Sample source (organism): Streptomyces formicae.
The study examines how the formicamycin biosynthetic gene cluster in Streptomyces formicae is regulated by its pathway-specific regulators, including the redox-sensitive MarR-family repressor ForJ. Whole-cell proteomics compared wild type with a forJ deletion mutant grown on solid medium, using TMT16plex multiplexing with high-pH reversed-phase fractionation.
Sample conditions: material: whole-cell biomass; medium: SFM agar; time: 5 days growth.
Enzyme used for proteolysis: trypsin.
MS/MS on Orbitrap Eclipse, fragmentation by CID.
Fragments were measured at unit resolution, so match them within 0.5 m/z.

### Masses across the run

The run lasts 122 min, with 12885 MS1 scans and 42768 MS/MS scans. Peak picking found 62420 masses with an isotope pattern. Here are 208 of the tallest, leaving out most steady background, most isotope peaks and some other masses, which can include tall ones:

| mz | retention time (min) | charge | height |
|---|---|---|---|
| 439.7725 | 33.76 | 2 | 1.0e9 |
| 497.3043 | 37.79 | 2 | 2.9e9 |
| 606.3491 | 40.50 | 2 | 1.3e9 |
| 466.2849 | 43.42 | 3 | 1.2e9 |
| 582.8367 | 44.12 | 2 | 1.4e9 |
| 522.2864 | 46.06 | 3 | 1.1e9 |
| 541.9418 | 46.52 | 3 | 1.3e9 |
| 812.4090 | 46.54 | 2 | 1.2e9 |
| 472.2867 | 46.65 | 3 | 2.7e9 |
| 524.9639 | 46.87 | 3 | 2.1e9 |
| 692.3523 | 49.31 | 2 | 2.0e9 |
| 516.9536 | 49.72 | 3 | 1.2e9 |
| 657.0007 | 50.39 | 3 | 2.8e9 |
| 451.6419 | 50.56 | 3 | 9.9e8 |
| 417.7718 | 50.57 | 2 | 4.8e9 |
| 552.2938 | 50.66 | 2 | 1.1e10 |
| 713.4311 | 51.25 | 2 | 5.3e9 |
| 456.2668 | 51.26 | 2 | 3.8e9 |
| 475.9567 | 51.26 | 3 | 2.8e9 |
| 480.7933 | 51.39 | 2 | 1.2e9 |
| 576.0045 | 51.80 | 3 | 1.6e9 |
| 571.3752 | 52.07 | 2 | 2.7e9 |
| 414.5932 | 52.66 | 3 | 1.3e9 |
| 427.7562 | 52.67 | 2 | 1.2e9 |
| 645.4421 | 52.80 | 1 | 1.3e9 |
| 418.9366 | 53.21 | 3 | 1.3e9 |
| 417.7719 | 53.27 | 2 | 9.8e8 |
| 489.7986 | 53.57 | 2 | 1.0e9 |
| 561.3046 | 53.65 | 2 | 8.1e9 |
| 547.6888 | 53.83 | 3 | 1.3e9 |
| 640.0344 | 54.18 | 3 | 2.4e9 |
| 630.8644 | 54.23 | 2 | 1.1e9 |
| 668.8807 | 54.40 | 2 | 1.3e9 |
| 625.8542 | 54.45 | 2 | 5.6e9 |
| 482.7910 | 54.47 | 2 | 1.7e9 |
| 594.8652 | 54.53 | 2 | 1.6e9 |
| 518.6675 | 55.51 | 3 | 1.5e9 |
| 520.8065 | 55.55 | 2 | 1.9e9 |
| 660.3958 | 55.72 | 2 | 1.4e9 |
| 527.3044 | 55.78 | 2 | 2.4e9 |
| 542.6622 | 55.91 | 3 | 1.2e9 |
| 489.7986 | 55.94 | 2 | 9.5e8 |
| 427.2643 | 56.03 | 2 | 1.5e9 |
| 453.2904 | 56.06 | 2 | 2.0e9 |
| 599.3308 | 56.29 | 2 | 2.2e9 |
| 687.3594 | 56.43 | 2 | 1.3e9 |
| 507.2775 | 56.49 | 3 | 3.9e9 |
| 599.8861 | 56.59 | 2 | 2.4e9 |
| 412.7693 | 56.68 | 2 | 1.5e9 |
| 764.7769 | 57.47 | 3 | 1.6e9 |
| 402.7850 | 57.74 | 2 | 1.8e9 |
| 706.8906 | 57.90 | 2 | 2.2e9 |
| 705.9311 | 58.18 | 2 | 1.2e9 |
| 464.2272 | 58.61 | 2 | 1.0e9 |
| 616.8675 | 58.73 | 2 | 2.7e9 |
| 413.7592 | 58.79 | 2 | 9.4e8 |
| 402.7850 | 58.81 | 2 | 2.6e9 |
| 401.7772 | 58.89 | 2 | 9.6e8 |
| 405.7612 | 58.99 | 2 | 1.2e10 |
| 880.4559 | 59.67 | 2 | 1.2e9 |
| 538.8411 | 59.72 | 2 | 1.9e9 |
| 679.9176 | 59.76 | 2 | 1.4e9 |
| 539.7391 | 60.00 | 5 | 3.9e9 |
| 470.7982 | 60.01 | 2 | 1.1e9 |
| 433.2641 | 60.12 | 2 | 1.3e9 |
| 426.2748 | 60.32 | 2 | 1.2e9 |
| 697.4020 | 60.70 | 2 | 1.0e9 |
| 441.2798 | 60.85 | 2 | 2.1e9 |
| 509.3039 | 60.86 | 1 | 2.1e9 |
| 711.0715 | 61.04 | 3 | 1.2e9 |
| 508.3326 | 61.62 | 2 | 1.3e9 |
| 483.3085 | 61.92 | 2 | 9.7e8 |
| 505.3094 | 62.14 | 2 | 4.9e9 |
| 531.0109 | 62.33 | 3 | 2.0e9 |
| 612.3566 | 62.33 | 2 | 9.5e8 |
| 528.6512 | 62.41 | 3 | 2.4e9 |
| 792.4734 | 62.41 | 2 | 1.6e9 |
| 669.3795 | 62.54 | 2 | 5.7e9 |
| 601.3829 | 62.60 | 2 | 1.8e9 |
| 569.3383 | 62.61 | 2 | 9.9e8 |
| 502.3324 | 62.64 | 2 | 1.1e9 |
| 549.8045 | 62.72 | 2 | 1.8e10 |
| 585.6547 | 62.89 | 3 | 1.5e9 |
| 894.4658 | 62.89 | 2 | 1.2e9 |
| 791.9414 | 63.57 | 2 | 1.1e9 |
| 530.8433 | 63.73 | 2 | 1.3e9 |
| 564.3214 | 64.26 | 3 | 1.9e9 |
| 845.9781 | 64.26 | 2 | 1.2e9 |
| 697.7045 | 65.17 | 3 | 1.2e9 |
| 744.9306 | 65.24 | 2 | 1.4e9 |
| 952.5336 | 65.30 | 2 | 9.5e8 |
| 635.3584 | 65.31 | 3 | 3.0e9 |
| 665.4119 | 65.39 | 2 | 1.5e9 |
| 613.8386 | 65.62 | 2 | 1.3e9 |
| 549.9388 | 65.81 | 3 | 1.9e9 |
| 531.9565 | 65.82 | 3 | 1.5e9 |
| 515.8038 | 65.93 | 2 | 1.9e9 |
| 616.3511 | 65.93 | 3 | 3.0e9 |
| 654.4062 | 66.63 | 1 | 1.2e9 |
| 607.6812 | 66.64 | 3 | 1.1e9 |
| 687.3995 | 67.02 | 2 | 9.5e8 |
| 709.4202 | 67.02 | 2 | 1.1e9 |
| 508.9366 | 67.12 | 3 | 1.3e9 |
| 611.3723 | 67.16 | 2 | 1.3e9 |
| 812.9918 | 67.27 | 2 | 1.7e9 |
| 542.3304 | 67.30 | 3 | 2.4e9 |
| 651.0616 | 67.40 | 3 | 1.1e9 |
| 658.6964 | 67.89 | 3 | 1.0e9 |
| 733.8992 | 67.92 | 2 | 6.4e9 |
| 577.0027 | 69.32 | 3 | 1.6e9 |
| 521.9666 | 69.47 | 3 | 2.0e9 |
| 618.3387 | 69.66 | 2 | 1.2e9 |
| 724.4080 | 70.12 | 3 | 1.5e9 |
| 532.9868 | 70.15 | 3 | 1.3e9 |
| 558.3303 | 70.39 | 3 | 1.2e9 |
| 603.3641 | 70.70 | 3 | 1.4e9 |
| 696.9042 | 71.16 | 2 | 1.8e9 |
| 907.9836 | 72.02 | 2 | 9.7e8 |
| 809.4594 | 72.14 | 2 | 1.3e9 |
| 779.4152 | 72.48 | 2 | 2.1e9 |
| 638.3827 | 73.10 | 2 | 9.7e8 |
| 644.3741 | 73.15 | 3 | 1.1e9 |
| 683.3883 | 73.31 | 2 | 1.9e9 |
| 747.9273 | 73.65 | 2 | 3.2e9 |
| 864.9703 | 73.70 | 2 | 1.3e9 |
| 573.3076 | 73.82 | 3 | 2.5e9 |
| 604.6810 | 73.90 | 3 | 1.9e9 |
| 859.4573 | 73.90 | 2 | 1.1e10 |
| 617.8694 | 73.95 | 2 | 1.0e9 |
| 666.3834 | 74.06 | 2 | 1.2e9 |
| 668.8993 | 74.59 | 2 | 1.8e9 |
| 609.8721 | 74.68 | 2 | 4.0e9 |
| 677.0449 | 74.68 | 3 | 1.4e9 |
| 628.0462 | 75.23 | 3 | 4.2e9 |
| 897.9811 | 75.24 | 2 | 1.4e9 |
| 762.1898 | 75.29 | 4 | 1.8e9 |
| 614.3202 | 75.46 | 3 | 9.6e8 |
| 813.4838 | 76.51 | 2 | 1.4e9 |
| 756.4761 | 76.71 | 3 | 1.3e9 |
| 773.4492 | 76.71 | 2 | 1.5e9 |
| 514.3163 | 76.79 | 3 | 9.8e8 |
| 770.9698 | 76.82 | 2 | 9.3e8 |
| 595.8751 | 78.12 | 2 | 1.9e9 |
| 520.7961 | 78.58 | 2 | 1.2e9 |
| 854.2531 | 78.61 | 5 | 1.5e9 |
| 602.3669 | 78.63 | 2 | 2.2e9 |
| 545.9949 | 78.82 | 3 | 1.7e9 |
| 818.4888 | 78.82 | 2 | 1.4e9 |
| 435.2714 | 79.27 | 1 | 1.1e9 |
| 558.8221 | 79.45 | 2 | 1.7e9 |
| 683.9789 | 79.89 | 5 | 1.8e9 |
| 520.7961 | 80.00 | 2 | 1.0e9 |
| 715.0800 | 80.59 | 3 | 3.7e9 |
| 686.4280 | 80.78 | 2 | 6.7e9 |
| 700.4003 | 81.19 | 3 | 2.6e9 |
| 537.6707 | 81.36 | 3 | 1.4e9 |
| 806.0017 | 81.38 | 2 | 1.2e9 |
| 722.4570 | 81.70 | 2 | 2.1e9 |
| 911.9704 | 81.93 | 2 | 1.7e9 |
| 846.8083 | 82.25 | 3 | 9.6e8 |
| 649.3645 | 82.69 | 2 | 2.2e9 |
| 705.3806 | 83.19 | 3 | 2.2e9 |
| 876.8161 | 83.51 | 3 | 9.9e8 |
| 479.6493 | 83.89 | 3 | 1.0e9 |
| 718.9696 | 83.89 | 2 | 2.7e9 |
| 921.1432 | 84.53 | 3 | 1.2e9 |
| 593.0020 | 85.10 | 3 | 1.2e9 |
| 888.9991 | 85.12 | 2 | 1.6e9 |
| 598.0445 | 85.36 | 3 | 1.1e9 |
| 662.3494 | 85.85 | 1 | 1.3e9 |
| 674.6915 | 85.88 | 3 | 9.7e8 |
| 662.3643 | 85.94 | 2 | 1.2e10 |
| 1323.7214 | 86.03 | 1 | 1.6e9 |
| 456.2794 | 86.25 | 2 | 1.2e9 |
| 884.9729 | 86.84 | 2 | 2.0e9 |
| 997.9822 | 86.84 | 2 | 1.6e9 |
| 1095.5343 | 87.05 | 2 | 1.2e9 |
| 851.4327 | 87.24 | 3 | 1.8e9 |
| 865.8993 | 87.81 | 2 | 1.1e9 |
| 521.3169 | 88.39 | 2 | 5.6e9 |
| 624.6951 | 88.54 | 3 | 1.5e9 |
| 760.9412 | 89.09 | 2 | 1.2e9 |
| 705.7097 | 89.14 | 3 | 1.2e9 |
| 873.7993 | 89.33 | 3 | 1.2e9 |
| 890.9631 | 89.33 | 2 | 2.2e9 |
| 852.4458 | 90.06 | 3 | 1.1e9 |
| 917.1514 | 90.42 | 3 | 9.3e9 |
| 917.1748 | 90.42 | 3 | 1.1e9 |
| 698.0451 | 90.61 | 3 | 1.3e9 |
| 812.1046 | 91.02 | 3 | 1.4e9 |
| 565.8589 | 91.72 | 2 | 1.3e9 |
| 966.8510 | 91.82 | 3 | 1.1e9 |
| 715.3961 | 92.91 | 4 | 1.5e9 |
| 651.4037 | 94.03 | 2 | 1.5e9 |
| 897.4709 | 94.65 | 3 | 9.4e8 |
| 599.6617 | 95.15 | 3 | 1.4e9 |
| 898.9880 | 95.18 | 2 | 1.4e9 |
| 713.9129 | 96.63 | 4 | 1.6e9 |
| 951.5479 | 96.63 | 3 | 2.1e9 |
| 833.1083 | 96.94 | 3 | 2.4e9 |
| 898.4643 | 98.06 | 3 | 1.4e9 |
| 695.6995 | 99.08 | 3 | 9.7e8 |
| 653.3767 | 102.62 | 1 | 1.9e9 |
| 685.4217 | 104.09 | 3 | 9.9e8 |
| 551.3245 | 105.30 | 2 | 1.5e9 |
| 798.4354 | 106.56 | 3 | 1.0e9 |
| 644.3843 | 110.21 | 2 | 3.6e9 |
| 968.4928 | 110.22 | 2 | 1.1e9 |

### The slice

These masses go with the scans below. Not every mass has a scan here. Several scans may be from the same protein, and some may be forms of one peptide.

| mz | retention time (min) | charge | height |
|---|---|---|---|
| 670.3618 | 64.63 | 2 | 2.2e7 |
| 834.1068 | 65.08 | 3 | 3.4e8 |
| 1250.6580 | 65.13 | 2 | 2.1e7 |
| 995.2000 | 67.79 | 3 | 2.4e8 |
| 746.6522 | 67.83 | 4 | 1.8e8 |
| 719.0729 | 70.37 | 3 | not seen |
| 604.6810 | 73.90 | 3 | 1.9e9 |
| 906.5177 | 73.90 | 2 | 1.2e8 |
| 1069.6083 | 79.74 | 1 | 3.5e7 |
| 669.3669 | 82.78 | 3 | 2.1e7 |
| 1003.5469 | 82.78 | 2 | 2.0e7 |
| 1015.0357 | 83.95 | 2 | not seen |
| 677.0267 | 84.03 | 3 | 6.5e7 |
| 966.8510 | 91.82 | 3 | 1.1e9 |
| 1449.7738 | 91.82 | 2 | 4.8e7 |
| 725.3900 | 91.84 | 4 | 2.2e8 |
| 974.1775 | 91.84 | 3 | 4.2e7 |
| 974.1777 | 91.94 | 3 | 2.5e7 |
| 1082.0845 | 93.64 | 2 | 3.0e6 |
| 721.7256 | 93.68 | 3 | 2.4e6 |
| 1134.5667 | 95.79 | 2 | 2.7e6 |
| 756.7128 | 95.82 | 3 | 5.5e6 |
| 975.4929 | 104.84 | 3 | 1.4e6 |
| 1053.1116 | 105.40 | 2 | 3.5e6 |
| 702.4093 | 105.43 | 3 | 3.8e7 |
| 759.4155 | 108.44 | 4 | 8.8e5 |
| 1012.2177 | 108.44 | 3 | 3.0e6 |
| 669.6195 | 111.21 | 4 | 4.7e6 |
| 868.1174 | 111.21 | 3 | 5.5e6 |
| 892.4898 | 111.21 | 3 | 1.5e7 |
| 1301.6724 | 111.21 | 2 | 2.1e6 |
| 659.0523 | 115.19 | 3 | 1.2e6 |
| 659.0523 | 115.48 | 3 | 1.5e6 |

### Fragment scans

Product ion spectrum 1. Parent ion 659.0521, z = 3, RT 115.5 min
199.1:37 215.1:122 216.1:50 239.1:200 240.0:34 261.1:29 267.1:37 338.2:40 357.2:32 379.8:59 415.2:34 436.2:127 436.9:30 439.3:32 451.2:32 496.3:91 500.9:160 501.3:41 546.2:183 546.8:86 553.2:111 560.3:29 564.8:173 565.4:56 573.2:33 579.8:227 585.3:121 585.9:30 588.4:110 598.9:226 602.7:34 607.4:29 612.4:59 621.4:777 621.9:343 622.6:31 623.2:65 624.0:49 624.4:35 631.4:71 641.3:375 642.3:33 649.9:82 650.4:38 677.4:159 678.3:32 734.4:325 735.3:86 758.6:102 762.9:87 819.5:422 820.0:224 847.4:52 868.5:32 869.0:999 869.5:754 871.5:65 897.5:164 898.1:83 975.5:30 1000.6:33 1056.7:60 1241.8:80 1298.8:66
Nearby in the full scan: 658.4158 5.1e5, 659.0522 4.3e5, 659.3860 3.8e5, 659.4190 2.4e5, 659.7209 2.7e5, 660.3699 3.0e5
Proposed sequence: [+304.2071]-AVLAVIEQIGPELVGY
Assignment confidence: 0.99
Peak assignments: 239.1 y2+, 338.2 y3+, 451.2 y4+, 677.4 y6+, 734.4 y7+, 847.4 y8+, 975.5 y9+, 588.4 b3+, 758.6 b5+, 871.5 b6+, 1000.6 b7+, 500.9 b7++, 564.8 b8++, 1241.8 b9+, 621.4 b9++, 1298.8 b10+, 762.9 b12++, 819.5 b13++, 869.0 b14++, 897.5 b15++, 612.4 b9-H2O++, 649.9 b10++ or y12-H2O++, 678.3 y6+ isotope, 735.3 y7+ isotope

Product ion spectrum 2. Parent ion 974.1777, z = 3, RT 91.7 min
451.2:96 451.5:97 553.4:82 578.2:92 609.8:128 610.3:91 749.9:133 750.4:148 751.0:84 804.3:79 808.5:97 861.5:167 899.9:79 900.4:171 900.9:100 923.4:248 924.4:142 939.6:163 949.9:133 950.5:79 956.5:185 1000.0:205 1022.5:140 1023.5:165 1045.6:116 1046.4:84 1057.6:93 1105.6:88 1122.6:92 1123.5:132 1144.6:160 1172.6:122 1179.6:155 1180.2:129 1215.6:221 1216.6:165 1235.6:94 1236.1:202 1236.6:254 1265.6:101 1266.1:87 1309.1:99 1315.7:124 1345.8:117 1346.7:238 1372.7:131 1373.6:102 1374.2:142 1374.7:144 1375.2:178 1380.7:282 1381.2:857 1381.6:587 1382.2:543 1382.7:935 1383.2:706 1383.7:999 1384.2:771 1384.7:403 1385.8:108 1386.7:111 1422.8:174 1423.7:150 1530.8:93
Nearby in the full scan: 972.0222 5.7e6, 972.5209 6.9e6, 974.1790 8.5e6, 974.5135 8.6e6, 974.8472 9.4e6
Proposed sequence: no confident match

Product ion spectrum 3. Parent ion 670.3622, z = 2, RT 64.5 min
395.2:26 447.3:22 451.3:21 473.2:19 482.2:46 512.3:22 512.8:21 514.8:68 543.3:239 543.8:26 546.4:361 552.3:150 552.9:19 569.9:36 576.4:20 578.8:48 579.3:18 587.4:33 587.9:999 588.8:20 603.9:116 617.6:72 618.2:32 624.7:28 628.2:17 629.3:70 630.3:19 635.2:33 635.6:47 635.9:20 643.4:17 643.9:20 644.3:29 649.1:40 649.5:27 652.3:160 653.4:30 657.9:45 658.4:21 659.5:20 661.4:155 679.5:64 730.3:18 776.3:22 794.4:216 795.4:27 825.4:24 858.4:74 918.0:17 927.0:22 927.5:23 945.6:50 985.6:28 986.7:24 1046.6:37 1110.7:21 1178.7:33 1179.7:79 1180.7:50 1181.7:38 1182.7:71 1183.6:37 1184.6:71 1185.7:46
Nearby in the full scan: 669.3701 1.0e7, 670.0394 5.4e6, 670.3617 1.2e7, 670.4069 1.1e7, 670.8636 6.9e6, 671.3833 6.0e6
Proposed sequence: [+304.2071]-AAVPSGASTGAF
Assignment confidence: 0.99
Peak assignments: 395.2 y4+, 482.2 y5+, 794.4 y9+, 447.3 b2+, 546.4 b3+, 643.4 b4+, 858.4 b7+, 945.6 b8+, 1046.6 b9+, 776.3 y9-H2O+, 927.5 b8-H2O+, 661.4 precursor-H2O++, 795.4 y9+ isotope

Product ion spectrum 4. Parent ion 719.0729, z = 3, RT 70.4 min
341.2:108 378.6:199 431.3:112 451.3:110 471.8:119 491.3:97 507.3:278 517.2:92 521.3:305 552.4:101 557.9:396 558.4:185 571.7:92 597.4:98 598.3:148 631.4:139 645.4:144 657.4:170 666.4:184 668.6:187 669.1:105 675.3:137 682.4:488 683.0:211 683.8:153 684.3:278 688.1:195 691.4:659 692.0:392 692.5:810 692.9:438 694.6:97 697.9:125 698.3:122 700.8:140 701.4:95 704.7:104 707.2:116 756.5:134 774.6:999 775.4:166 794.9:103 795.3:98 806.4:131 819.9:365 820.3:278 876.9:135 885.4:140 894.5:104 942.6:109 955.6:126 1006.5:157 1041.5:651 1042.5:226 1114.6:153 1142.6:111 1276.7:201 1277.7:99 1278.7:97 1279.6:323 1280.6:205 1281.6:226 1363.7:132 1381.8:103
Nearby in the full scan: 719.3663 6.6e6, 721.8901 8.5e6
Proposed sequence: [+304.2071]-VVATVPAATPQDVDAAVAR
Assignment confidence: 0.90
Peak assignments: 701.4 y7+, 1041.5 y10+, 521.3 y10++, 1142.6 y11+, 571.7 y11++, 1381.8 y14+, 691.4 y14++, 876.9 y18++, 675.3 b4+, 774.6 b5+, 942.6 b7+, 1114.6 b9+, 557.9 b9++, 955.6 b17++, 684.3 y7-NH3+, 682.4 y14-H2O++, 657.4 b4-H2O+, 756.5 b5-H2O+, 597.4 b10-H2O++, 775.4 b5+ isotope, 1042.5 y10+ isotope

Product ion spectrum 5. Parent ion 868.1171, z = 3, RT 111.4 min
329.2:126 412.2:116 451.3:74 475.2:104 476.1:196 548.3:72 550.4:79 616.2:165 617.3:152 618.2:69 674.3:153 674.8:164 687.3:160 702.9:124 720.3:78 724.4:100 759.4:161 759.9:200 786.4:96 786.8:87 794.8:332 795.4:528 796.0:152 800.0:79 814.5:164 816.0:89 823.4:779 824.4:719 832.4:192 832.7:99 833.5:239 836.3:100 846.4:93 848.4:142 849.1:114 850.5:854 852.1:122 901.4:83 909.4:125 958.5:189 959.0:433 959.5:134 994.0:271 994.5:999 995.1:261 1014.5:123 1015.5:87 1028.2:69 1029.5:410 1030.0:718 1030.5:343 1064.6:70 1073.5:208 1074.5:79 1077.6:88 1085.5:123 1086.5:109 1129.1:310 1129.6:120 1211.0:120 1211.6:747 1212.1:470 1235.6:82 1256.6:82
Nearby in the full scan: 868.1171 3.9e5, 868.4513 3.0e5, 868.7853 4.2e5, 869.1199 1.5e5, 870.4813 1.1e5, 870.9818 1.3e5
Proposed sequence: [+304.2071]-QAGYVPGEQIGLALDVAASEFY
Assignment confidence: 0.90
Peak assignments: 329.2 y2+, 616.2 y5+, 687.3 y6+, 786.4 y7+, 901.4 y8+, 1014.5 y9+, 1085.5 y10+, 724.4 b4+, 823.4 b5+, 702.9 b11++, 759.9 b12++, 794.8 b13++, 909.4 b15++, 959.0 b16++, 994.5 b17++, 1030.0 b18++, 1073.5 b19++, 1211.6 b21++, 1015.5 y9+ isotope

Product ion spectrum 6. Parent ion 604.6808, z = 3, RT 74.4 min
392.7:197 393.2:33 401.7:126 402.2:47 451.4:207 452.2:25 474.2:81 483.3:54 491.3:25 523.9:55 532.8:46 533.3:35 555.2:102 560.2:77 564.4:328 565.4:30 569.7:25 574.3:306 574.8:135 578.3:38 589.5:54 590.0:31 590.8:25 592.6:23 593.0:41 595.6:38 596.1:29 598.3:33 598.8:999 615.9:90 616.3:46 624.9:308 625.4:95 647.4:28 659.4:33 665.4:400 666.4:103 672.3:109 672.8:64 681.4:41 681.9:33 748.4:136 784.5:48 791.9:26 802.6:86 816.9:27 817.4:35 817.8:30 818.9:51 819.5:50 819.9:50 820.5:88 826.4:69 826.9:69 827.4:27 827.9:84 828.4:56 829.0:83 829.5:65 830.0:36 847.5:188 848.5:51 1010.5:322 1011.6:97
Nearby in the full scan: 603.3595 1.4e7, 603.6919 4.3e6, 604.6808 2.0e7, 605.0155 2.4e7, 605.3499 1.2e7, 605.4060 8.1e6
Proposed sequence: [+304.2071]-WGAEVYHTLK[+304.2071]
Assignment confidence: 0.99
Peak assignments: 451.4 y1+, 564.4 y2+, 665.4 y3+, 802.6 y4+, 401.7 y4++, 483.3 y5++, 532.8 y6++, 491.3 b1+, 748.4 b4+, 847.5 b5+, 1010.5 b6+, 574.3 b7++, 624.9 b8++, 681.4 b9++, 784.5 y4-H2O+, 829.5 b5-H2O+, 615.9 b8-H2O++, 672.3 b9-H2O++, 598.8 precursor-H2O+++, 452.2 y1+ isotope, 565.4 y2+ isotope, 666.4 y3+ isotope, 848.5 b5+ isotope, 1011.6 b6+ isotope

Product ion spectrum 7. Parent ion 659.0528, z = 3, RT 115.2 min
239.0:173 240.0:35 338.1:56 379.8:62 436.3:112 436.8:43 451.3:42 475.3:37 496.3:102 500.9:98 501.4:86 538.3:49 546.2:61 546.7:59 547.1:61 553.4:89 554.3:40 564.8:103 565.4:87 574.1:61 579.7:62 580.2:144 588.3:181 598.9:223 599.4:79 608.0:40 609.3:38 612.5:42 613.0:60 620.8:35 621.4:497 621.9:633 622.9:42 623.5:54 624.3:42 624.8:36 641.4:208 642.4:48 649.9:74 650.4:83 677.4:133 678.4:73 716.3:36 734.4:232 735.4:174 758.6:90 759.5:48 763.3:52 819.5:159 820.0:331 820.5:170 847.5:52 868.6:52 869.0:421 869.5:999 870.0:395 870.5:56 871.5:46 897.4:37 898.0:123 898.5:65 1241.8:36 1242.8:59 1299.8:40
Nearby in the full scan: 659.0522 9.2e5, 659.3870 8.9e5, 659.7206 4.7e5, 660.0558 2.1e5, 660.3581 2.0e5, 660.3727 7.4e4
The same precursor as scan 1 and at about the same time. The peaks in common include that scan's b14++, b15++, y2+, y3+, y4+, y6+, y7+ and y8+.
Proposed sequence: [+304.2071]-AVLAVIEQIGPELVGY
Assignment confidence: 0.90
Peak assignments: 239.0 y2+, 338.1 y3+, 451.3 y4+, 580.2 y5+, 677.4 y6+, 734.4 y7+, 847.5 y8+, 475.3 b2+, 588.3 b3+, 758.6 b5+, 436.3 b6++, 500.9 b7++, 564.8 b8++, 1241.8 b9+, 621.4 b9++, 820.0 b13++, 869.5 b14++, 898.0 b15++, 716.3 y7-H2O+, 612.5 b9-H2O++, 678.4 y6+ isotope, 759.5 b5+ isotope

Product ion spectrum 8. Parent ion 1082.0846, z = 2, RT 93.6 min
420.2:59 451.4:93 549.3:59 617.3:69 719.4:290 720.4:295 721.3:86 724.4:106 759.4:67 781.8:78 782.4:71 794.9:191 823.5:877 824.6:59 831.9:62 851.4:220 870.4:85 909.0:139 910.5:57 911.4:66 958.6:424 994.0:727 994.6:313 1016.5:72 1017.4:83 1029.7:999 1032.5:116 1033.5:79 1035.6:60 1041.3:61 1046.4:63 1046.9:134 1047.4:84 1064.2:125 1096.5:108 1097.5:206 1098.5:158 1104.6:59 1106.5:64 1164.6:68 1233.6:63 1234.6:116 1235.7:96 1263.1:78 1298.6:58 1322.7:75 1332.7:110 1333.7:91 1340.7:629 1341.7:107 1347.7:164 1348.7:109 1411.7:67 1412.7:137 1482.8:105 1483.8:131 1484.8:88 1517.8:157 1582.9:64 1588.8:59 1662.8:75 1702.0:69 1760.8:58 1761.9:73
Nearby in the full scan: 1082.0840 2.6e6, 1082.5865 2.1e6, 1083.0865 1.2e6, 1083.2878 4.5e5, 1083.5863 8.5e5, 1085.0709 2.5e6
Proposed sequence: [+304.2071]-QAGYVPGEQIGLALDVAAS
Assignment confidence: 0.99
Peak assignments: 759.4 y8+, 1340.7 y14+, 724.4 b4+, 823.5 b5+, 1106.5 b8+, 1234.6 b9+, 1347.7 b10+, 1517.8 b12+, 1588.8 b13+, 1702.0 b14+, 911.4 y10-H2O+, 1322.7 y14-H2O+, 824.6 b5+ isotope, 1235.7 b9+ isotope, 1341.7 y14+ isotope, 1348.7 b10+ isotope

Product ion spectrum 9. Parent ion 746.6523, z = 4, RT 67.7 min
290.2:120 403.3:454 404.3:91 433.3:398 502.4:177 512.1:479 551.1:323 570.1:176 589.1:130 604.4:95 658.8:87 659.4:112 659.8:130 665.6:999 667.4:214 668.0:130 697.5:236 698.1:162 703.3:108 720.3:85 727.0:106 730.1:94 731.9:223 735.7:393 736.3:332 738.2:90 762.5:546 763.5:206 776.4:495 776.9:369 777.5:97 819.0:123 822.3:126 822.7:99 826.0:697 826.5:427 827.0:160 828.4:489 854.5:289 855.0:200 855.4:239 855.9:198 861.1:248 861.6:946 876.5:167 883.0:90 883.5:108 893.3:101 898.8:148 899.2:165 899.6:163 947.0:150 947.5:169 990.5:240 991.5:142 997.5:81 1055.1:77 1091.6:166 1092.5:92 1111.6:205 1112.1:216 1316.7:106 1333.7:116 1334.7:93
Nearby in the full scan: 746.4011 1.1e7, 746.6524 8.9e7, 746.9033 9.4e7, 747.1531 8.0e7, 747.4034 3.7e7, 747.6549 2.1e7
Proposed sequence: [+304.2071]-GAK[+304.2071]PTSGWSAVGGQTNNPYVLDR
Assignment confidence: 0.99
Peak assignments: 290.2 y2+, 403.3 y3+, 502.4 y4+, 762.5 y6+, 876.5 y7+, 990.5 y8+, 1091.6 y9+, 1333.7 y12+, 667.4 y12++, 433.3 b2+, 604.4 b7++, 697.5 b8++, 776.4 b10++, 826.0 b11++, 854.5 b12++, 883.5 b13++, 947.0 b14++, 997.5 b15++, 1055.1 b16++, 1111.6 b17++, 1316.7 y12-NH3+, 404.3 y3+ isotope, 763.5 y6+ isotope, 991.5 y8+ isotope, 1092.5 y9+ isotope, 1334.7 y12+ isotope

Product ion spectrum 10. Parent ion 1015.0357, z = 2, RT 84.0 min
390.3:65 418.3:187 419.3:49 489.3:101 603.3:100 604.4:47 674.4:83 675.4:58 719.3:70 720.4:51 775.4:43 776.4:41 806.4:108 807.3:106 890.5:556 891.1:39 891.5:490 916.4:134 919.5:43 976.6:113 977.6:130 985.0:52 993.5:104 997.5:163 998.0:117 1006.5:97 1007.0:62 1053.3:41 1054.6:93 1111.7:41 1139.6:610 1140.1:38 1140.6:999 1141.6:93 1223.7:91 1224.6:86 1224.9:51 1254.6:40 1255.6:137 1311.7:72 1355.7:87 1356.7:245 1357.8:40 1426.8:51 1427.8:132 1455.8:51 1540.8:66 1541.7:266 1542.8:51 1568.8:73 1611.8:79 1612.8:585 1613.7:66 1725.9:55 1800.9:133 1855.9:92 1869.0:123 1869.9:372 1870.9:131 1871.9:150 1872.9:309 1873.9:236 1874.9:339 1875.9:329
Proposed sequence: [+304.2071]-LANATDYGLSGSIWTR
Assignment confidence: 0.99
Peak assignments: 719.3 y6+, 806.4 y7+, 919.5 y8+, 976.6 y9+, 1139.6 y10+, 1254.6 y11+, 1355.7 y12+, 1540.8 y14+, 1611.8 y15+, 418.3 b1+, 489.3 b2+, 603.3 b3+, 674.4 b4+, 775.4 b5+, 890.5 b6+, 1223.7 b9+, 390.3 a1+, 1725.9 a14+, 419.3 b1+ isotope, 604.4 b3+ isotope, 1224.6 b9+ isotope

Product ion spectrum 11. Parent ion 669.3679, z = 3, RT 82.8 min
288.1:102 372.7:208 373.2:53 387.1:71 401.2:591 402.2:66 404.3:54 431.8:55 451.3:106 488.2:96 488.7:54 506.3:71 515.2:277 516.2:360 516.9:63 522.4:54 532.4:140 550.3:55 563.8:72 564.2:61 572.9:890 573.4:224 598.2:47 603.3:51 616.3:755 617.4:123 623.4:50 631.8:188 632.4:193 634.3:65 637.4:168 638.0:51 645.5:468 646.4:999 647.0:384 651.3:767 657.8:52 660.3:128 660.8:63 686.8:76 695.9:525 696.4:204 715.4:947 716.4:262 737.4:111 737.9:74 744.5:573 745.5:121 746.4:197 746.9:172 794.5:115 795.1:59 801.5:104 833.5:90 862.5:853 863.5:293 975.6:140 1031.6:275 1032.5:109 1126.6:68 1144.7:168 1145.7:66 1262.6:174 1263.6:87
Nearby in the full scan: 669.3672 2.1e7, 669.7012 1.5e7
Proposed sequence: [+304.2071]-VQIVGDDLFVTNPER
Assignment confidence: 0.99
Peak assignments: 401.2 y3+, 515.2 y4+, 616.3 y5+, 715.4 y6+, 862.5 y7+, 431.8 y7++, 975.6 y8+, 488.2 y8++, 603.3 y10++, 1262.6 y11+, 631.8 y11++, 404.3 b1+, 532.4 b2+, 645.5 b3+, 744.5 b4+, 372.7 b4++, 801.5 b5+, 1031.6 b7+, 516.2 b7++, 1144.7 b8+, 572.9 b8++, 646.4 b9++, 695.9 b10++, 746.4 b11++, 1126.6 b8-H2O+, 563.8 b8-H2O++, 637.4 b9-H2O++, 686.8 b10-H2O++, 794.5 b12-H2O++, 402.2 y3+ isotope, 617.4 y5+ isotope, 716.4 y6+ isotope, 745.5 b4+ isotope, 863.5 y7+ isotope, 1032.5 b7+ isotope, 1145.7 b8+ isotope, 1263.6 y11+ isotope

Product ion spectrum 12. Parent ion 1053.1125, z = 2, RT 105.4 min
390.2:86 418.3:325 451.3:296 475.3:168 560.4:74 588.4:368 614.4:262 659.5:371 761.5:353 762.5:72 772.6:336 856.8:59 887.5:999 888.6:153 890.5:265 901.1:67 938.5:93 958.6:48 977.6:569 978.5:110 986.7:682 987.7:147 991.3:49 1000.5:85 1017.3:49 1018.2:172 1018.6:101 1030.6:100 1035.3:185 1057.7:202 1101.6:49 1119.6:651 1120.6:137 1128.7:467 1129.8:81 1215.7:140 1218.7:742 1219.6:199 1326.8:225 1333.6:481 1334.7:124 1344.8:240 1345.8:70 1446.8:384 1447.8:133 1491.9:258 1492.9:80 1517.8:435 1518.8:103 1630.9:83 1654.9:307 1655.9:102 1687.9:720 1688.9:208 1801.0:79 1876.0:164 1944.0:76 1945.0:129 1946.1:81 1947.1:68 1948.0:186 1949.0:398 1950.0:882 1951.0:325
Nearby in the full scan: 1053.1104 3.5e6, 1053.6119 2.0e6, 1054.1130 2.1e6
Proposed sequence: [+304.2071]-IGLALDVAASEFYK[+304.2071]
Assignment confidence: 0.99
Peak assignments: 451.3 y1+, 614.4 y2+, 761.5 y3+, 890.5 y4+, 977.6 y5+, 1119.6 y7+, 1218.7 y8+, 1333.6 y9+, 1446.8 y10+, 1517.8 y11+, 1630.9 y12+, 1687.9 y13+, 418.3 b1+, 475.3 b2+, 588.4 b3+, 659.5 b4+, 772.6 b5+, 887.5 b6+, 986.7 b7+, 1057.7 b8+, 1128.7 b9+, 1215.7 b10+, 1344.8 b11+, 1491.9 b12+, 1654.9 b13+, 1030.6 y6-H2O+, 1101.6 y7-H2O+, 1326.8 b11-H2O+, 390.2 a1+, 958.6 a7+, 762.5 y3+ isotope, 888.6 b6+ isotope, 978.5 y5+ isotope, 987.7 b7+ isotope, 1120.6 y7+ isotope, 1129.8 b9+ isotope, 1219.6 y8+ isotope, 1334.7 y9+ isotope, 1345.8 b11+ isotope, 1447.8 y10+ isotope, 1492.9 b12+ isotope, 1518.8 y11+ isotope, 1655.9 b13+ isotope, 1688.9 y13+ isotope

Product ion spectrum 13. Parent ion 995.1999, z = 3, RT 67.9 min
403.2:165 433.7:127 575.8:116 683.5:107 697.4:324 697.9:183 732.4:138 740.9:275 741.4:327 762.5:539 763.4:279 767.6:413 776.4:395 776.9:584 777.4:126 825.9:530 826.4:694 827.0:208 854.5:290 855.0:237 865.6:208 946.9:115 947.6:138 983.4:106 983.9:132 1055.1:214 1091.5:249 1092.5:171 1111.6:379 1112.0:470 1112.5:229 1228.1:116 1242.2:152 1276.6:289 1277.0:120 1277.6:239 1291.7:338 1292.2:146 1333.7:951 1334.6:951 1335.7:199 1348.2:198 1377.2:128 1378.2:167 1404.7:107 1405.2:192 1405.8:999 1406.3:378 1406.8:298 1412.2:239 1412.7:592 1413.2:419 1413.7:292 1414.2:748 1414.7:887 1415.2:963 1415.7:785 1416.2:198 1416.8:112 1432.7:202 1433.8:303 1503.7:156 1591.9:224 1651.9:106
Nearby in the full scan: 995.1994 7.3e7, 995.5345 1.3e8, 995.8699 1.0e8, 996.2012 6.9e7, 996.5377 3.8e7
Same neutral mass as scan 9, at another charge and at about the same time. Shared peaks include scan 9's b11++, b12++, b14++, b17++, y3+, y6+, y9+ and y12+.
Proposed sequence: [+304.2071]-GAK[+304.2071]PTSGWSAVGGQTNNPYVLDR
Assignment confidence: 0.99
Peak assignments: 403.2 y3+, 762.5 y6+, 1091.5 y9+, 1276.6 y11+, 1333.7 y12+, 1432.7 y13+, 1503.7 y14+, 865.6 b3+, 575.8 b6++, 697.4 b8++, 740.9 b9++, 776.9 b10++, 826.4 b11++, 854.5 b12++, 946.9 b14++, 1112.0 b17++, 1291.7 b20++, 1405.2 b22++, 763.4 y6+ isotope, 1092.5 y9+ isotope, 1334.6 y12+ isotope

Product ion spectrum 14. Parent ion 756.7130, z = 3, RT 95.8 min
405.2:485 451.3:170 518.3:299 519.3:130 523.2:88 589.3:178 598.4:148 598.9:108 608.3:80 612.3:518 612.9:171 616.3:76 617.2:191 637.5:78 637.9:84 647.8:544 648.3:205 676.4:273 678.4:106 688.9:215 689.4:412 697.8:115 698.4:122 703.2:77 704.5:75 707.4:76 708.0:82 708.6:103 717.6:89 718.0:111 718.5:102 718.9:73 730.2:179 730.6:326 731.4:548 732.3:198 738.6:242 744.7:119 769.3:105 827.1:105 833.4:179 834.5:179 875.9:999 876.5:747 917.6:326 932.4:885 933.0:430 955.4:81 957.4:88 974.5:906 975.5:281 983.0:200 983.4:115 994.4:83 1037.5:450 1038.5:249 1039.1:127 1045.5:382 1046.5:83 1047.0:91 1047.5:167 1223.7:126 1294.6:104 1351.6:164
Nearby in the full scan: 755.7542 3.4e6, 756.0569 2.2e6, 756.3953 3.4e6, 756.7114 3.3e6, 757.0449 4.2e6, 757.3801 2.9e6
Proposed sequence: [+304.2071]-PLYEDDWAGWNVITER
Assignment confidence: 0.99
Peak assignments: 405.2 y3+, 518.3 y4+, 617.2 y5+, 731.4 y6+, 917.6 y7+, 974.5 y8+, 1045.5 y9+, 523.2 y9++, 616.3 y10++, 678.4 b3+, 1037.5 b6+, 1223.7 b7+, 612.3 b7++, 1294.6 b8+, 647.8 b8++, 1351.6 b9+, 676.4 b9++, 769.3 b10++, 875.9 b12++, 932.4 b13++, 983.0 b14++, 1047.5 b15++, 957.4 y8-NH3+, 608.3 y10-NH3++, 519.3 y4+ isotope, 732.3 y6+ isotope, 975.5 y8+ isotope, 1038.5 b6+ isotope, 1046.5 y9+ isotope

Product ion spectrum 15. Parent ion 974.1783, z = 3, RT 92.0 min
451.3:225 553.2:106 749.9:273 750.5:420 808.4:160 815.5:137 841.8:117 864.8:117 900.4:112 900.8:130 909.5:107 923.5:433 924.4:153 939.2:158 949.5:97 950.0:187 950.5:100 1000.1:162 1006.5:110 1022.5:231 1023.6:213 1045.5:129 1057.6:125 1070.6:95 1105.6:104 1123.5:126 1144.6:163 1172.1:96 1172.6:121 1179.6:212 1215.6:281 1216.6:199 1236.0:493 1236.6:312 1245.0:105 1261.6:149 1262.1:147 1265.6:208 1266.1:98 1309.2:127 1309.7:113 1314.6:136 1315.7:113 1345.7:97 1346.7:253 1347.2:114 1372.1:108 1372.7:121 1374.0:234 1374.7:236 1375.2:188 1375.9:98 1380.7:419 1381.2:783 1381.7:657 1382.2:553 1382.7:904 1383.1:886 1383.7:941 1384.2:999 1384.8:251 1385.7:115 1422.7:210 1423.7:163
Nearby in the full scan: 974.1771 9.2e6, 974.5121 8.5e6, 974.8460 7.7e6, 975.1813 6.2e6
Proposed sequence: not identified

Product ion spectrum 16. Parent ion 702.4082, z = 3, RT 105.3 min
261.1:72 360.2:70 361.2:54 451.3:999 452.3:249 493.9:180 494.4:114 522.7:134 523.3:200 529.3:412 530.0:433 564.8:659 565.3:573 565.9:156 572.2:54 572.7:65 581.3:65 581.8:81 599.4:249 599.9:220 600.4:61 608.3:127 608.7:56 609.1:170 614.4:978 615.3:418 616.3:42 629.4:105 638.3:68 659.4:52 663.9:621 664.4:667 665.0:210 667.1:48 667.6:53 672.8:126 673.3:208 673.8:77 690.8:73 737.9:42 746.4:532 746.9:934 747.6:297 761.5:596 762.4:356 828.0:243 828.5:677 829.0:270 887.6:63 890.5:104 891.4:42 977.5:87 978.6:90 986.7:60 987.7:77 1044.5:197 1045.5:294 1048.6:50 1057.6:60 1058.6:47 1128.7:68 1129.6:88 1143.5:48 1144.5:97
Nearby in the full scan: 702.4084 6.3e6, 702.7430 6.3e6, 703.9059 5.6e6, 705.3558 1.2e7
Same neutral mass as scan 12, in a different charge state and at about the same time. The peaks in common include scan 12's b7+, b8+, b9+, y1+, y2+, y3+, y4+ and y5+.
Proposed sequence: [+304.2071]-IGLALDVAASEFYK[+304.2071]
Assignment confidence: 0.99
Peak assignments: 451.3 y1+, 614.4 y2+, 761.5 y3+, 890.5 y4+, 977.5 y5+, 1048.6 y6+, 667.6 y9++, 659.4 b4+, 887.6 b6+, 986.7 b7+, 493.9 b7++, 1057.6 b8+, 529.3 b8++, 1128.7 b9+, 564.8 b9++, 608.3 b10++, 673.3 b11++, 746.4 b12++, 828.0 b13++, 599.4 b10-H2O++, 663.9 b11-H2O++, 452.3 y1+ isotope, 615.3 y2+ isotope, 762.4 y3+ isotope, 891.4 y4+ isotope, 1058.6 b8+ isotope

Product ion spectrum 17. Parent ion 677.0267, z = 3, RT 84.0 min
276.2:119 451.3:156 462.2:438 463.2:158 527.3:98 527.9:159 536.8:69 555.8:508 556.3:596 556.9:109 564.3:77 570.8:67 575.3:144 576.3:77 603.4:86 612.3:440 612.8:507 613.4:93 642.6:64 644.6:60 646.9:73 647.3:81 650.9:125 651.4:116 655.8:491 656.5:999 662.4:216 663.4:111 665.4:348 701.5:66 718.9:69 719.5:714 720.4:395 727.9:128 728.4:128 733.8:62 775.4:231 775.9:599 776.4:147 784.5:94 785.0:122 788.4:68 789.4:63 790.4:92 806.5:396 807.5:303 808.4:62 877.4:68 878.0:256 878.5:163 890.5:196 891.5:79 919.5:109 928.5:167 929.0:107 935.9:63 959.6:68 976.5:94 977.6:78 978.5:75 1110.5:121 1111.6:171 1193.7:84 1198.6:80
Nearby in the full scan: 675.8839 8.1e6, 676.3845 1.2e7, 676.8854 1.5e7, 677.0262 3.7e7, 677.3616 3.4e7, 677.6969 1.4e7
Same neutral mass as scan 10, at another charge and at about the same time. Recurring here: that scan's b3+, b6+, y6+, y8+ and y9+.
Proposed sequence: [+304.2071]-LANATDYGLSGSIWTR
Assignment confidence: 0.99
Peak assignments: 276.2 y2+, 462.2 y3+, 575.3 y4+, 662.4 y5+, 719.5 y6+, 919.5 y8+, 976.5 y9+, 603.4 b3+, 890.5 b6+, 1110.5 b8+, 556.3 b8++, 612.3 b9++, 655.8 b10++, 727.9 b12++, 784.5 b13++, 877.4 b14++, 928.5 b15++, 701.5 y6-H2O+, 788.4 y7-H2O+, 451.3 y8-H2O++, 959.6 y9-NH3+, 646.9 b10-H2O++, 718.9 b12-H2O++, 806.5 y7+ or y15++, 463.2 y3+ isotope, 663.4 y5+ isotope, 720.4 y6+ isotope, 891.5 b6+ isotope

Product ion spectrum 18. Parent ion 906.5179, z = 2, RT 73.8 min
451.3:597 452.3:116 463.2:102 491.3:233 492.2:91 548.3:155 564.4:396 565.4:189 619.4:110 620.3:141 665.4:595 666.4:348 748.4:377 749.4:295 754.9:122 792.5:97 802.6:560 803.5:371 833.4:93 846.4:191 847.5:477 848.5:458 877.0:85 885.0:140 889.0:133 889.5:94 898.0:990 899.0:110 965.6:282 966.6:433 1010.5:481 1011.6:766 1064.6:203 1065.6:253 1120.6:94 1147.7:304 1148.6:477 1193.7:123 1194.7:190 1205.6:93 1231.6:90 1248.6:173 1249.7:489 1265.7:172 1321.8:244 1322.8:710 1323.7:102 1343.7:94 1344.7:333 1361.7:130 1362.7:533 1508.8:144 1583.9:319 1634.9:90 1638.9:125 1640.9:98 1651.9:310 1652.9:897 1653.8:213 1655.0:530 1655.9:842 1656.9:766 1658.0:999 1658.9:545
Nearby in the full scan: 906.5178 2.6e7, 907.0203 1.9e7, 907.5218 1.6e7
Same neutral mass as scan 6, at another charge. Recurring here: that scan's b1+, b4+, b5+, b6+, y1+, y2+, y3+ and y4+.
Proposed sequence: [+304.2071]-WGAEVYHTLK[+304.2071]
Assignment confidence: 0.99
Peak assignments: 451.3 y1+, 564.4 y2+, 665.4 y3+, 802.6 y4+, 965.6 y5+, 1064.6 y6+, 1193.7 y7+, 1321.8 y9+, 491.3 b1+, 548.3 b2+, 619.4 b3+, 748.4 b4+, 847.5 b5+, 1010.5 b6+, 1147.7 b7+, 1248.6 b8+, 1361.7 b9+, 1343.7 b9-H2O+, 463.2 a1+, 452.3 y1+ isotope, 492.2 b1+ isotope, 565.4 y2+ isotope, 803.5 y4+ isotope

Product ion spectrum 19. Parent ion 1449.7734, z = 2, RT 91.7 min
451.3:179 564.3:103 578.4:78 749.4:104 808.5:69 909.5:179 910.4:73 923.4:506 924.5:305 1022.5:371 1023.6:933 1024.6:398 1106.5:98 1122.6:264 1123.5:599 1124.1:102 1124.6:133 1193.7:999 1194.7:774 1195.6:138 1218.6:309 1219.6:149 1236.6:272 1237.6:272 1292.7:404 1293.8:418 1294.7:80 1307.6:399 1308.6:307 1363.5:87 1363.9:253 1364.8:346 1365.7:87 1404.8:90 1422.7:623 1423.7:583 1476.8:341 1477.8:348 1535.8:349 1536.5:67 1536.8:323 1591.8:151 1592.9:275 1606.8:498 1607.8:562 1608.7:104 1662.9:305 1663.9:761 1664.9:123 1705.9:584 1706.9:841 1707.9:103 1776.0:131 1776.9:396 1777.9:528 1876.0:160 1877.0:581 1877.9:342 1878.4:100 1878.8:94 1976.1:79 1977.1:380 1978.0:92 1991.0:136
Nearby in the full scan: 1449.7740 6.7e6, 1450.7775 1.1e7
Proposed sequence: [+304.2071]-SGETEDVTIADLAVAVNC[+57.0215]GQIK[+304.2071]
Assignment confidence: 0.99
Peak assignments: 451.3 y1+, 564.3 y2+, 749.4 y4+, 909.5 y5+, 1023.6 y6+, 1122.6 y7+, 1193.7 y8+, 1292.7 y9+, 1363.9 y10+, 1476.8 y11+, 1591.8 y12+, 1662.9 y13+, 1776.0 y14+, 1877.0 y15+, 1976.1 y16+, 578.4 b3+, 808.5 b5+, 923.4 b6+, 1022.5 b7+, 1123.5 b8+, 1236.6 b9+, 1307.6 b10+, 1422.7 b11+, 1535.8 b12+, 1606.8 b13+, 1705.9 b14+, 1776.9 b15+, 1876.0 b16+, 1106.5 b8-NH3+, 1218.6 b9-H2O+, 1404.8 b11-H2O+, 910.4 y5+ isotope, 924.5 b6+ isotope, 1024.6 y6+ isotope, 1194.7 y8+ isotope, 1219.6 b9-H2O+ isotope, 1308.6 b10+ isotope, 1423.7 b11+ isotope, 1477.8 y11+ isotope, 1607.8 b13+ isotope, 1777.9 b15+ isotope, 1877.9 y15+ isotope

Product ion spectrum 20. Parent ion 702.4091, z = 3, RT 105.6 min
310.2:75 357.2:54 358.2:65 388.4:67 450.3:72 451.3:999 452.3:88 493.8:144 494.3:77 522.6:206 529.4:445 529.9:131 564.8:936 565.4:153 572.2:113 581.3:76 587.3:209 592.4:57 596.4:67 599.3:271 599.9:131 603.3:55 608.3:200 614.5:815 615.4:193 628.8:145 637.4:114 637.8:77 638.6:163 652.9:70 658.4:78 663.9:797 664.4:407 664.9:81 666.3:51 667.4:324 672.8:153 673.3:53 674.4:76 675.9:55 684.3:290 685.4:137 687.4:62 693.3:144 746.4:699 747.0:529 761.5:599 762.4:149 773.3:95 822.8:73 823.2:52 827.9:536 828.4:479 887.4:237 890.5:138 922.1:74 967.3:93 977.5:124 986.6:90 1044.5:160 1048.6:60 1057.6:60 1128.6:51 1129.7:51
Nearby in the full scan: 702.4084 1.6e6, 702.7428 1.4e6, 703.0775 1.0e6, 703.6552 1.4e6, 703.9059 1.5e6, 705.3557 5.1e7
Same precursor as scan 16 and at about the same time. Shared peaks include scan 16's b13++, y1+, y2+, y3+, y4+, y5+, y6+ and y9++.
Proposed sequence: [+304.2071]-IGLALDVAASEFYK[+304.2071]
Assignment confidence: 0.99
Peak assignments: 451.3 y1+, 614.5 y2+, 761.5 y3+, 890.5 y4+, 977.5 y5+, 1048.6 y6+, 667.4 y9++, 887.4 b6+, 986.6 b7+, 493.8 b7++, 1057.6 b8+, 529.4 b8++, 1128.6 b9+, 564.8 b9++, 608.3 b10++, 672.8 b11++, 746.4 b12++, 827.9 b13++, 596.4 y2-H2O+, 658.4 y9-H2O++, 599.3 b10-H2O++, 663.9 b11-H2O++, 452.3 y1+ isotope, 615.4 y2+ isotope, 762.4 y3+ isotope

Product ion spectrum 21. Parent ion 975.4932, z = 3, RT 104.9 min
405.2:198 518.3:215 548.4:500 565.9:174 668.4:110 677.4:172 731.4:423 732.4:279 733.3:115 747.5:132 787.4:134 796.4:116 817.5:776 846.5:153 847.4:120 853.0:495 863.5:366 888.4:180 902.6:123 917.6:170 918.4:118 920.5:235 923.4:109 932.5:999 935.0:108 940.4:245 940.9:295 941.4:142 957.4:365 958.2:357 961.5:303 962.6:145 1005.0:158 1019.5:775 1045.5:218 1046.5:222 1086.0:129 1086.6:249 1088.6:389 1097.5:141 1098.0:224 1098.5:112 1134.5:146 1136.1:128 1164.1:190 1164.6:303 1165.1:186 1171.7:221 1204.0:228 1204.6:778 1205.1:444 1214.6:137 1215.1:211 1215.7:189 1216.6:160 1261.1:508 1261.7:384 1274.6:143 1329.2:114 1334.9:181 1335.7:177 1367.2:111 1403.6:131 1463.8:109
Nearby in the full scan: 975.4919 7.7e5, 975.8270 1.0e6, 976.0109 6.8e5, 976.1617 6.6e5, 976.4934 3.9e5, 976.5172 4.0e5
Compared with scan 14, the neutral mass is about 656.34 Da heavier. Shared peaks include that scan's y3+, y4+, y6+, y7+ and y9+. Moved by the same mass, divided by the ion's charge: scan 14's b3+ to 1334.9 (b9+ here), b7++ to 940.9 (b13++ here), b9++ to 1005.0 (b15++ here), b12++ to 1204.0 (b18++ here), b13++ to 1261.1 (b19++ here).
Proposed sequence: [+304.2071]-LVSIEDPLYEDDWAGWNVITER
Assignment confidence: 0.99
Peak assignments: 405.2 y3+, 518.3 y4+, 731.4 y6+, 917.6 y7+, 1045.5 y9+, 846.5 b5+, 961.5 b6+, 1171.7 b8+, 1334.9 b9+, 1463.8 b10+, 940.9 b13++, 1005.0 b15++, 1098.0 b16++, 1204.0 b18++, 1261.1 b19++, 1214.6 y10-NH3+, 1088.6 b16-H2O++, 918.4 y7+ isotope, 962.6 b6+ isotope, 1335.7 b9+ isotope

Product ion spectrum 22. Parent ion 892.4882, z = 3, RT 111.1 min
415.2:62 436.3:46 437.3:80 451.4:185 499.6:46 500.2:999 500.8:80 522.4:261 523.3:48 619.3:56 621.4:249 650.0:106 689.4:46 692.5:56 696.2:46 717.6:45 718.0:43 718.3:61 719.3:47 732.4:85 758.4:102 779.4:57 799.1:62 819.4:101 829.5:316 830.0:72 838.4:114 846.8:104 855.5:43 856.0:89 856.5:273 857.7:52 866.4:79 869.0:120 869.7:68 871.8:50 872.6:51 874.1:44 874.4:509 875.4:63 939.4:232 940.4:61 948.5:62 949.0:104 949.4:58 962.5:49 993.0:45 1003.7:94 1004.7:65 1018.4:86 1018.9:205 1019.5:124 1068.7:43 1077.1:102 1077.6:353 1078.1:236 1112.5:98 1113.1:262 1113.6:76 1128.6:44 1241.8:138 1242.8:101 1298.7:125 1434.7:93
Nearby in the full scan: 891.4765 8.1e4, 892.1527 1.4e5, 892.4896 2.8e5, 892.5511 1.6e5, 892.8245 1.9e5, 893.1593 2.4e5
Compared with scan 7, this peptide measures about 700.31 Da heavier. Shared peaks include that scan's b5+, b7++, b9+ and b9++. Moved by the same mass: scan 7's y2+ to 939.4 (y8+ here), y7+ to 1434.7 (y13+ here).
Proposed sequence: [+304.2071]-AVLAVIEQIGPELVGYDATEQR
Assignment confidence: 0.90
Peak assignments: 939.4 y8+, 1434.7 y13+, 718.0 y13++, 838.4 y15++, 758.4 b5+, 500.8 b7++, 1128.6 b8+, 1241.8 b9+, 621.4 b9++, 1298.7 b10+, 650.0 b10++, 819.4 b13++, 869.0 b14++, 415.2 y3-NH3+, 829.5 y15-H2O++, 940.4 y8+ isotope, 1242.8 b9+ isotope

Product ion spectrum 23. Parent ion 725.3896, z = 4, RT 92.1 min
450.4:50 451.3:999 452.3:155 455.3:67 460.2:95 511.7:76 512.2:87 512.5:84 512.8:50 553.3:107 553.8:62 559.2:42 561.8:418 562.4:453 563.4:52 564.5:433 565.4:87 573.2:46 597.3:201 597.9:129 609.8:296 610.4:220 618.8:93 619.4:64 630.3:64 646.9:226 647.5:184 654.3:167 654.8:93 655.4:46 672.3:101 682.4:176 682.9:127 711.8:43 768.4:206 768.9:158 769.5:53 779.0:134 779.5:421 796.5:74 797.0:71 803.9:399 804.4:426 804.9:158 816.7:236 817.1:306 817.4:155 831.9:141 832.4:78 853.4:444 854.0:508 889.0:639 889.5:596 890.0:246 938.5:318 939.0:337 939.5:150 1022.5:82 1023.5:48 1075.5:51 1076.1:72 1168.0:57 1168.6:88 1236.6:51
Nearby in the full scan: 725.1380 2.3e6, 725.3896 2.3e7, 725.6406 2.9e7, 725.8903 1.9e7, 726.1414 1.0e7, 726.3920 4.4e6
The same neutral mass as scan 19, at another charge and at about the same time. Recurring here: scan 19's b7+, b9+, y1+ and y2+.
Proposed sequence: [+304.2071]-SGETEDVTIADLAVAVNC[+57.0215]GQIK[+304.2071]
Assignment confidence: 0.99
Peak assignments: 451.3 y1+, 564.5 y2+, 455.3 y5++, 512.5 y6++, 561.8 y7++, 597.3 y8++, 646.9 y9++, 682.4 y10++, 796.5 y12++, 831.9 y13++, 1022.5 b7+, 1236.6 b9+, 711.8 b11++, 768.4 b12++, 804.4 b13++, 853.4 b14++, 889.5 b15++, 938.5 b16++, 1075.5 b18++, 1168.6 b20++, 452.3 y1+ isotope, 565.4 y2+ isotope

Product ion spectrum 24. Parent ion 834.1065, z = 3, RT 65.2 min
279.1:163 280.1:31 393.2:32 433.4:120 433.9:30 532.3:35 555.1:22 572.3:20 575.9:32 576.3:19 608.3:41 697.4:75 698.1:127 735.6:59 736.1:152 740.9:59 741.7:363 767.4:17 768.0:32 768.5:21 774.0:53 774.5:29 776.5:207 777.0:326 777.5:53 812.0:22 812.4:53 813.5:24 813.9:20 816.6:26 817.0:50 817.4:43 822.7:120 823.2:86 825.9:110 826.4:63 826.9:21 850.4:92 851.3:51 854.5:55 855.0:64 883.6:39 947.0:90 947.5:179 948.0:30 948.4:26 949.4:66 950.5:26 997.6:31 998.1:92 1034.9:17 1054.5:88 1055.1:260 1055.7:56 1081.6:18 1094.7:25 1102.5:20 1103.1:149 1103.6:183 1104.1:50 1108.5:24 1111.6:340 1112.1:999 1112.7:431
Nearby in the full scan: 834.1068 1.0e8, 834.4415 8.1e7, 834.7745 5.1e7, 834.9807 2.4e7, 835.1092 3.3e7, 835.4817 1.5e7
Compared with scan 13, this peptide measures about 483.28 Da lighter. Shared peaks include that scan's b6++, b8++, b9++, b10++, b11++, b12++, b14++ and b17++. Moved by the same mass: scan 13's y6+ to 279.1 (y2+ here), y9+ to 608.3 (y5+ here), y12+ to 850.4 (y8+ here), y13+ to 949.4 (y9+ here).
Proposed sequence: [+304.2071]-GAK[+304.2071]PTSGWSAVGGQTNNPY
Assignment confidence: 0.99
Peak assignments: 279.1 y2+, 393.2 y3+, 608.3 y5+, 850.4 y8+, 949.4 y9+, 532.3 b5++, 575.9 b6++, 697.4 b8++, 740.9 b9++, 776.5 b10++, 825.9 b11++, 854.5 b12++, 947.0 b14++, 997.6 b15++, 1054.5 b16++, 1111.6 b17++, 433.4 b3++ or b2+, 851.3 y8+ isotope, 950.5 y9+ isotope

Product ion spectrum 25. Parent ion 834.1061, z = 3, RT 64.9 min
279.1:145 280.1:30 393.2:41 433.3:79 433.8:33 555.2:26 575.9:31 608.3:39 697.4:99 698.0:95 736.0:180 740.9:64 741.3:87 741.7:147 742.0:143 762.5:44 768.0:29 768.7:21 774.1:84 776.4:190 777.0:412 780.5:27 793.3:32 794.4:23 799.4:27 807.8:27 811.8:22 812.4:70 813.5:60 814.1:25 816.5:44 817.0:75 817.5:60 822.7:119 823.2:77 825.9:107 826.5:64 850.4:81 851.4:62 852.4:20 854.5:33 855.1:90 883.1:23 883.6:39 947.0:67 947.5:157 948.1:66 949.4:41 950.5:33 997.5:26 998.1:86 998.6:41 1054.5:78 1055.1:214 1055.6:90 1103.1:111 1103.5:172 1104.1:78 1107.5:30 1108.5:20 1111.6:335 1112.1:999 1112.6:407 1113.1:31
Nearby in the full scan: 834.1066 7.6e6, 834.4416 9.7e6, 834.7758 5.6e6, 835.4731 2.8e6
The same precursor as scan 24 and at about the same time. Recurring here: scan 24's b14++, b15++, b17++, y2+, y3+, y5+, y8+ and y9+.
Proposed sequence: [+304.2071]-GAK[+304.2071]PTSGWSAVGGQTNNPY
Assignment confidence: 0.99
Peak assignments: 279.1 y2+, 393.2 y3+, 608.3 y5+, 793.3 y7+, 850.4 y8+, 949.4 y9+, 1107.5 y11+, 433.3 b2+, 697.4 b8++, 741.3 b9++, 825.9 b11++, 854.5 b12++, 883.1 b13++, 947.0 b14++, 997.5 b15++, 1055.1 b16++, 1112.1 b17++, 776.4 b10++ or y7-NH3+, 1103.1 b17-NH3++ or b17-H2O++, 1108.5 y11+ isotope

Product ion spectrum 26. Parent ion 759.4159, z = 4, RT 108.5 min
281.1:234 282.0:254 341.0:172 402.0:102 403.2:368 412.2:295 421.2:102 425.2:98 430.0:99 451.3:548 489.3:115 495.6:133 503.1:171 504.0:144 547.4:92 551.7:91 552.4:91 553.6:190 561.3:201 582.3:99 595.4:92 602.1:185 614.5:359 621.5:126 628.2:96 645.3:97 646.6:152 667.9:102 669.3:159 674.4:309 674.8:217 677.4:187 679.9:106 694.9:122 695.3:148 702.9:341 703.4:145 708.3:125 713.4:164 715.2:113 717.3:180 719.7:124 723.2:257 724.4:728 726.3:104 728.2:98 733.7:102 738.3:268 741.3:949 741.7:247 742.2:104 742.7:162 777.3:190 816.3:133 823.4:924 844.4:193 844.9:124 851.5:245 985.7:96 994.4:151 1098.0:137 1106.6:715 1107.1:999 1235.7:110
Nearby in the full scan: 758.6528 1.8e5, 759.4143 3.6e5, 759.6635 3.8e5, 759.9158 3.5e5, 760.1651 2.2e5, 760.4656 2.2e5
Against scan 5, the neutral mass is about 432.31 Da heavier. Recurring here: scan 5's b4+, b5+, b11++ and b17++.
Proposed sequence: [+304.2071]-QAGYVPGEQIGLALDVAASEFYK[+304.2071]
Assignment confidence: 0.90
Peak assignments: 451.3 y1+, 614.5 y2+, 816.3 y12++, 844.4 y13++, 561.3 b3+, 724.4 b4+, 823.4 b5+, 674.4 b10++, 702.9 b11++, 851.5 b14++, 994.4 b17++, 489.3 y5++ or b7++, 1106.6 b8+ or y18++

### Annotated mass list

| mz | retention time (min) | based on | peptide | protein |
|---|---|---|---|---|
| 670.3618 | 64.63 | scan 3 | [+304.2071]-AAVPSGASTGAF | eno |
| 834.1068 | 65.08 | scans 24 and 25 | [+304.2071]-GAK[+304.2071]PTSGWSAVGGQTNNPY | N-carbamoylputrescine amidase (A0A291QI86) |
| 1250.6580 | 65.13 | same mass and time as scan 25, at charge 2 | [+304.2071]-GAK[+304.2071]PTSGWSAVGGQTNNPY | N-carbamoylputrescine amidase (A0A291QI86) |
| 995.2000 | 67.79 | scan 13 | [+304.2071]-GAK[+304.2071]PTSGWSAVGGQTNNPYVLDR | N-carbamoylputrescine amidase (A0A291QI86) |
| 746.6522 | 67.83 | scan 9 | [+304.2071]-GAK[+304.2071]PTSGWSAVGGQTNNPYVLDR | N-carbamoylputrescine amidase (A0A291QI86) |
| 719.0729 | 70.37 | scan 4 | [+304.2071]-VVATVPAATPQDVDAAVAR | Aldehyde dehydrogenase in hypothetical Actinobacterial gene cluster (A0A291Q4K5) |
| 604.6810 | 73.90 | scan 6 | [+304.2071]-WGAEVYHTLK[+304.2071] | eno |
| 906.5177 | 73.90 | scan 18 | [+304.2071]-WGAEVYHTLK[+304.2071] | eno |
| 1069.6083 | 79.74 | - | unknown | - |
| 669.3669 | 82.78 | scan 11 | [+304.2071]-VQIVGDDLFVTNPER | eno |
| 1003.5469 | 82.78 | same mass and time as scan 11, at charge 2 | [+304.2071]-VQIVGDDLFVTNPER | eno |
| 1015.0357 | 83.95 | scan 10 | [+304.2071]-LANATDYGLSGSIWTR | Aldehyde dehydrogenase in hypothetical Actinobacterial gene cluster (A0A291Q4K5) |
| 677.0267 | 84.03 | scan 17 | [+304.2071]-LANATDYGLSGSIWTR | Aldehyde dehydrogenase in hypothetical Actinobacterial gene cluster (A0A291Q4K5) |
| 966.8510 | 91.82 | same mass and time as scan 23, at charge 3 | [+304.2071]-SGETEDVTIADLAVAVNC[+57.0215]GQIK[+304.2071] | eno |
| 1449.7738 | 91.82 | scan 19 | [+304.2071]-SGETEDVTIADLAVAVNC[+57.0215]GQIK[+304.2071] | eno |
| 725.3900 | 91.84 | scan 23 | [+304.2071]-SGETEDVTIADLAVAVNC[+57.0215]GQIK[+304.2071] | eno |
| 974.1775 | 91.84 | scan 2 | unknown | - |
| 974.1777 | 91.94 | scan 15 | unknown | - |
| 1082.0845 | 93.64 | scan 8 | [+304.2071]-QAGYVPGEQIGLALDVAAS | eno |
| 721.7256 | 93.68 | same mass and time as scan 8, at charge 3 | [+304.2071]-QAGYVPGEQIGLALDVAAS | eno |
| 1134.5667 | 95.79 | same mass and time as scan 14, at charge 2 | [+304.2071]-PLYEDDWAGWNVITER | eno |
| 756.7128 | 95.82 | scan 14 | [+304.2071]-PLYEDDWAGWNVITER | eno |
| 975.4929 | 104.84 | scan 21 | [+304.2071]-LVSIEDPLYEDDWAGWNVITER | eno |
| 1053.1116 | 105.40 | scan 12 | [+304.2071]-IGLALDVAASEFYK[+304.2071] | eno |
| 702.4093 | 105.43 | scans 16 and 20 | [+304.2071]-IGLALDVAASEFYK[+304.2071] | eno |
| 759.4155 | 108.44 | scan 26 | [+304.2071]-QAGYVPGEQIGLALDVAASEFYK[+304.2071] | eno |
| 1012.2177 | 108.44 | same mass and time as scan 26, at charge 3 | [+304.2071]-QAGYVPGEQIGLALDVAASEFYK[+304.2071] | eno |
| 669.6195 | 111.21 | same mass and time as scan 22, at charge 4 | [+304.2071]-AVLAVIEQIGPELVGYDATEQR | eno |
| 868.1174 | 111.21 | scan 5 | [+304.2071]-QAGYVPGEQIGLALDVAASEFY | eno |
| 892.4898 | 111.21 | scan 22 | [+304.2071]-AVLAVIEQIGPELVGYDATEQR | eno |
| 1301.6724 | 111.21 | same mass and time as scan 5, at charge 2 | [+304.2071]-QAGYVPGEQIGLALDVAASEFY | eno |
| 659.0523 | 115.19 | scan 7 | [+304.2071]-AVLAVIEQIGPELVGY | eno |
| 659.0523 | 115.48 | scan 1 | [+304.2071]-AVLAVIEQIGPELVGY | eno |

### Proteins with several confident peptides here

- Scans 1, 3, 5, 6, 7, 8, 11, 12, 14, 16, 18, 19, 20, 21, 22, 23 and 26: 12 peptides of Enolase (eno, A0A291Q9C5). These scans cover residues 35-46, 67-88, 181-190, 228-250, 279-300, 305-319 and 365-386 of its 426 residues.
- Scans 4, 10 and 17: 2 peptides of Aldehyde dehydrogenase in hypothetical Actinobacterial gene cluster (KY5_1407c, A0A291Q4K5). These scans cover residues 12-30 and 372-387 of its 450 residues.
- Scans 9, 13, 24 and 25: 2 peptides of N-carbamoylputrescine amidase (KY5_6137c, A0A291QI86). These scans cover residues 117-139 of its 464 residues.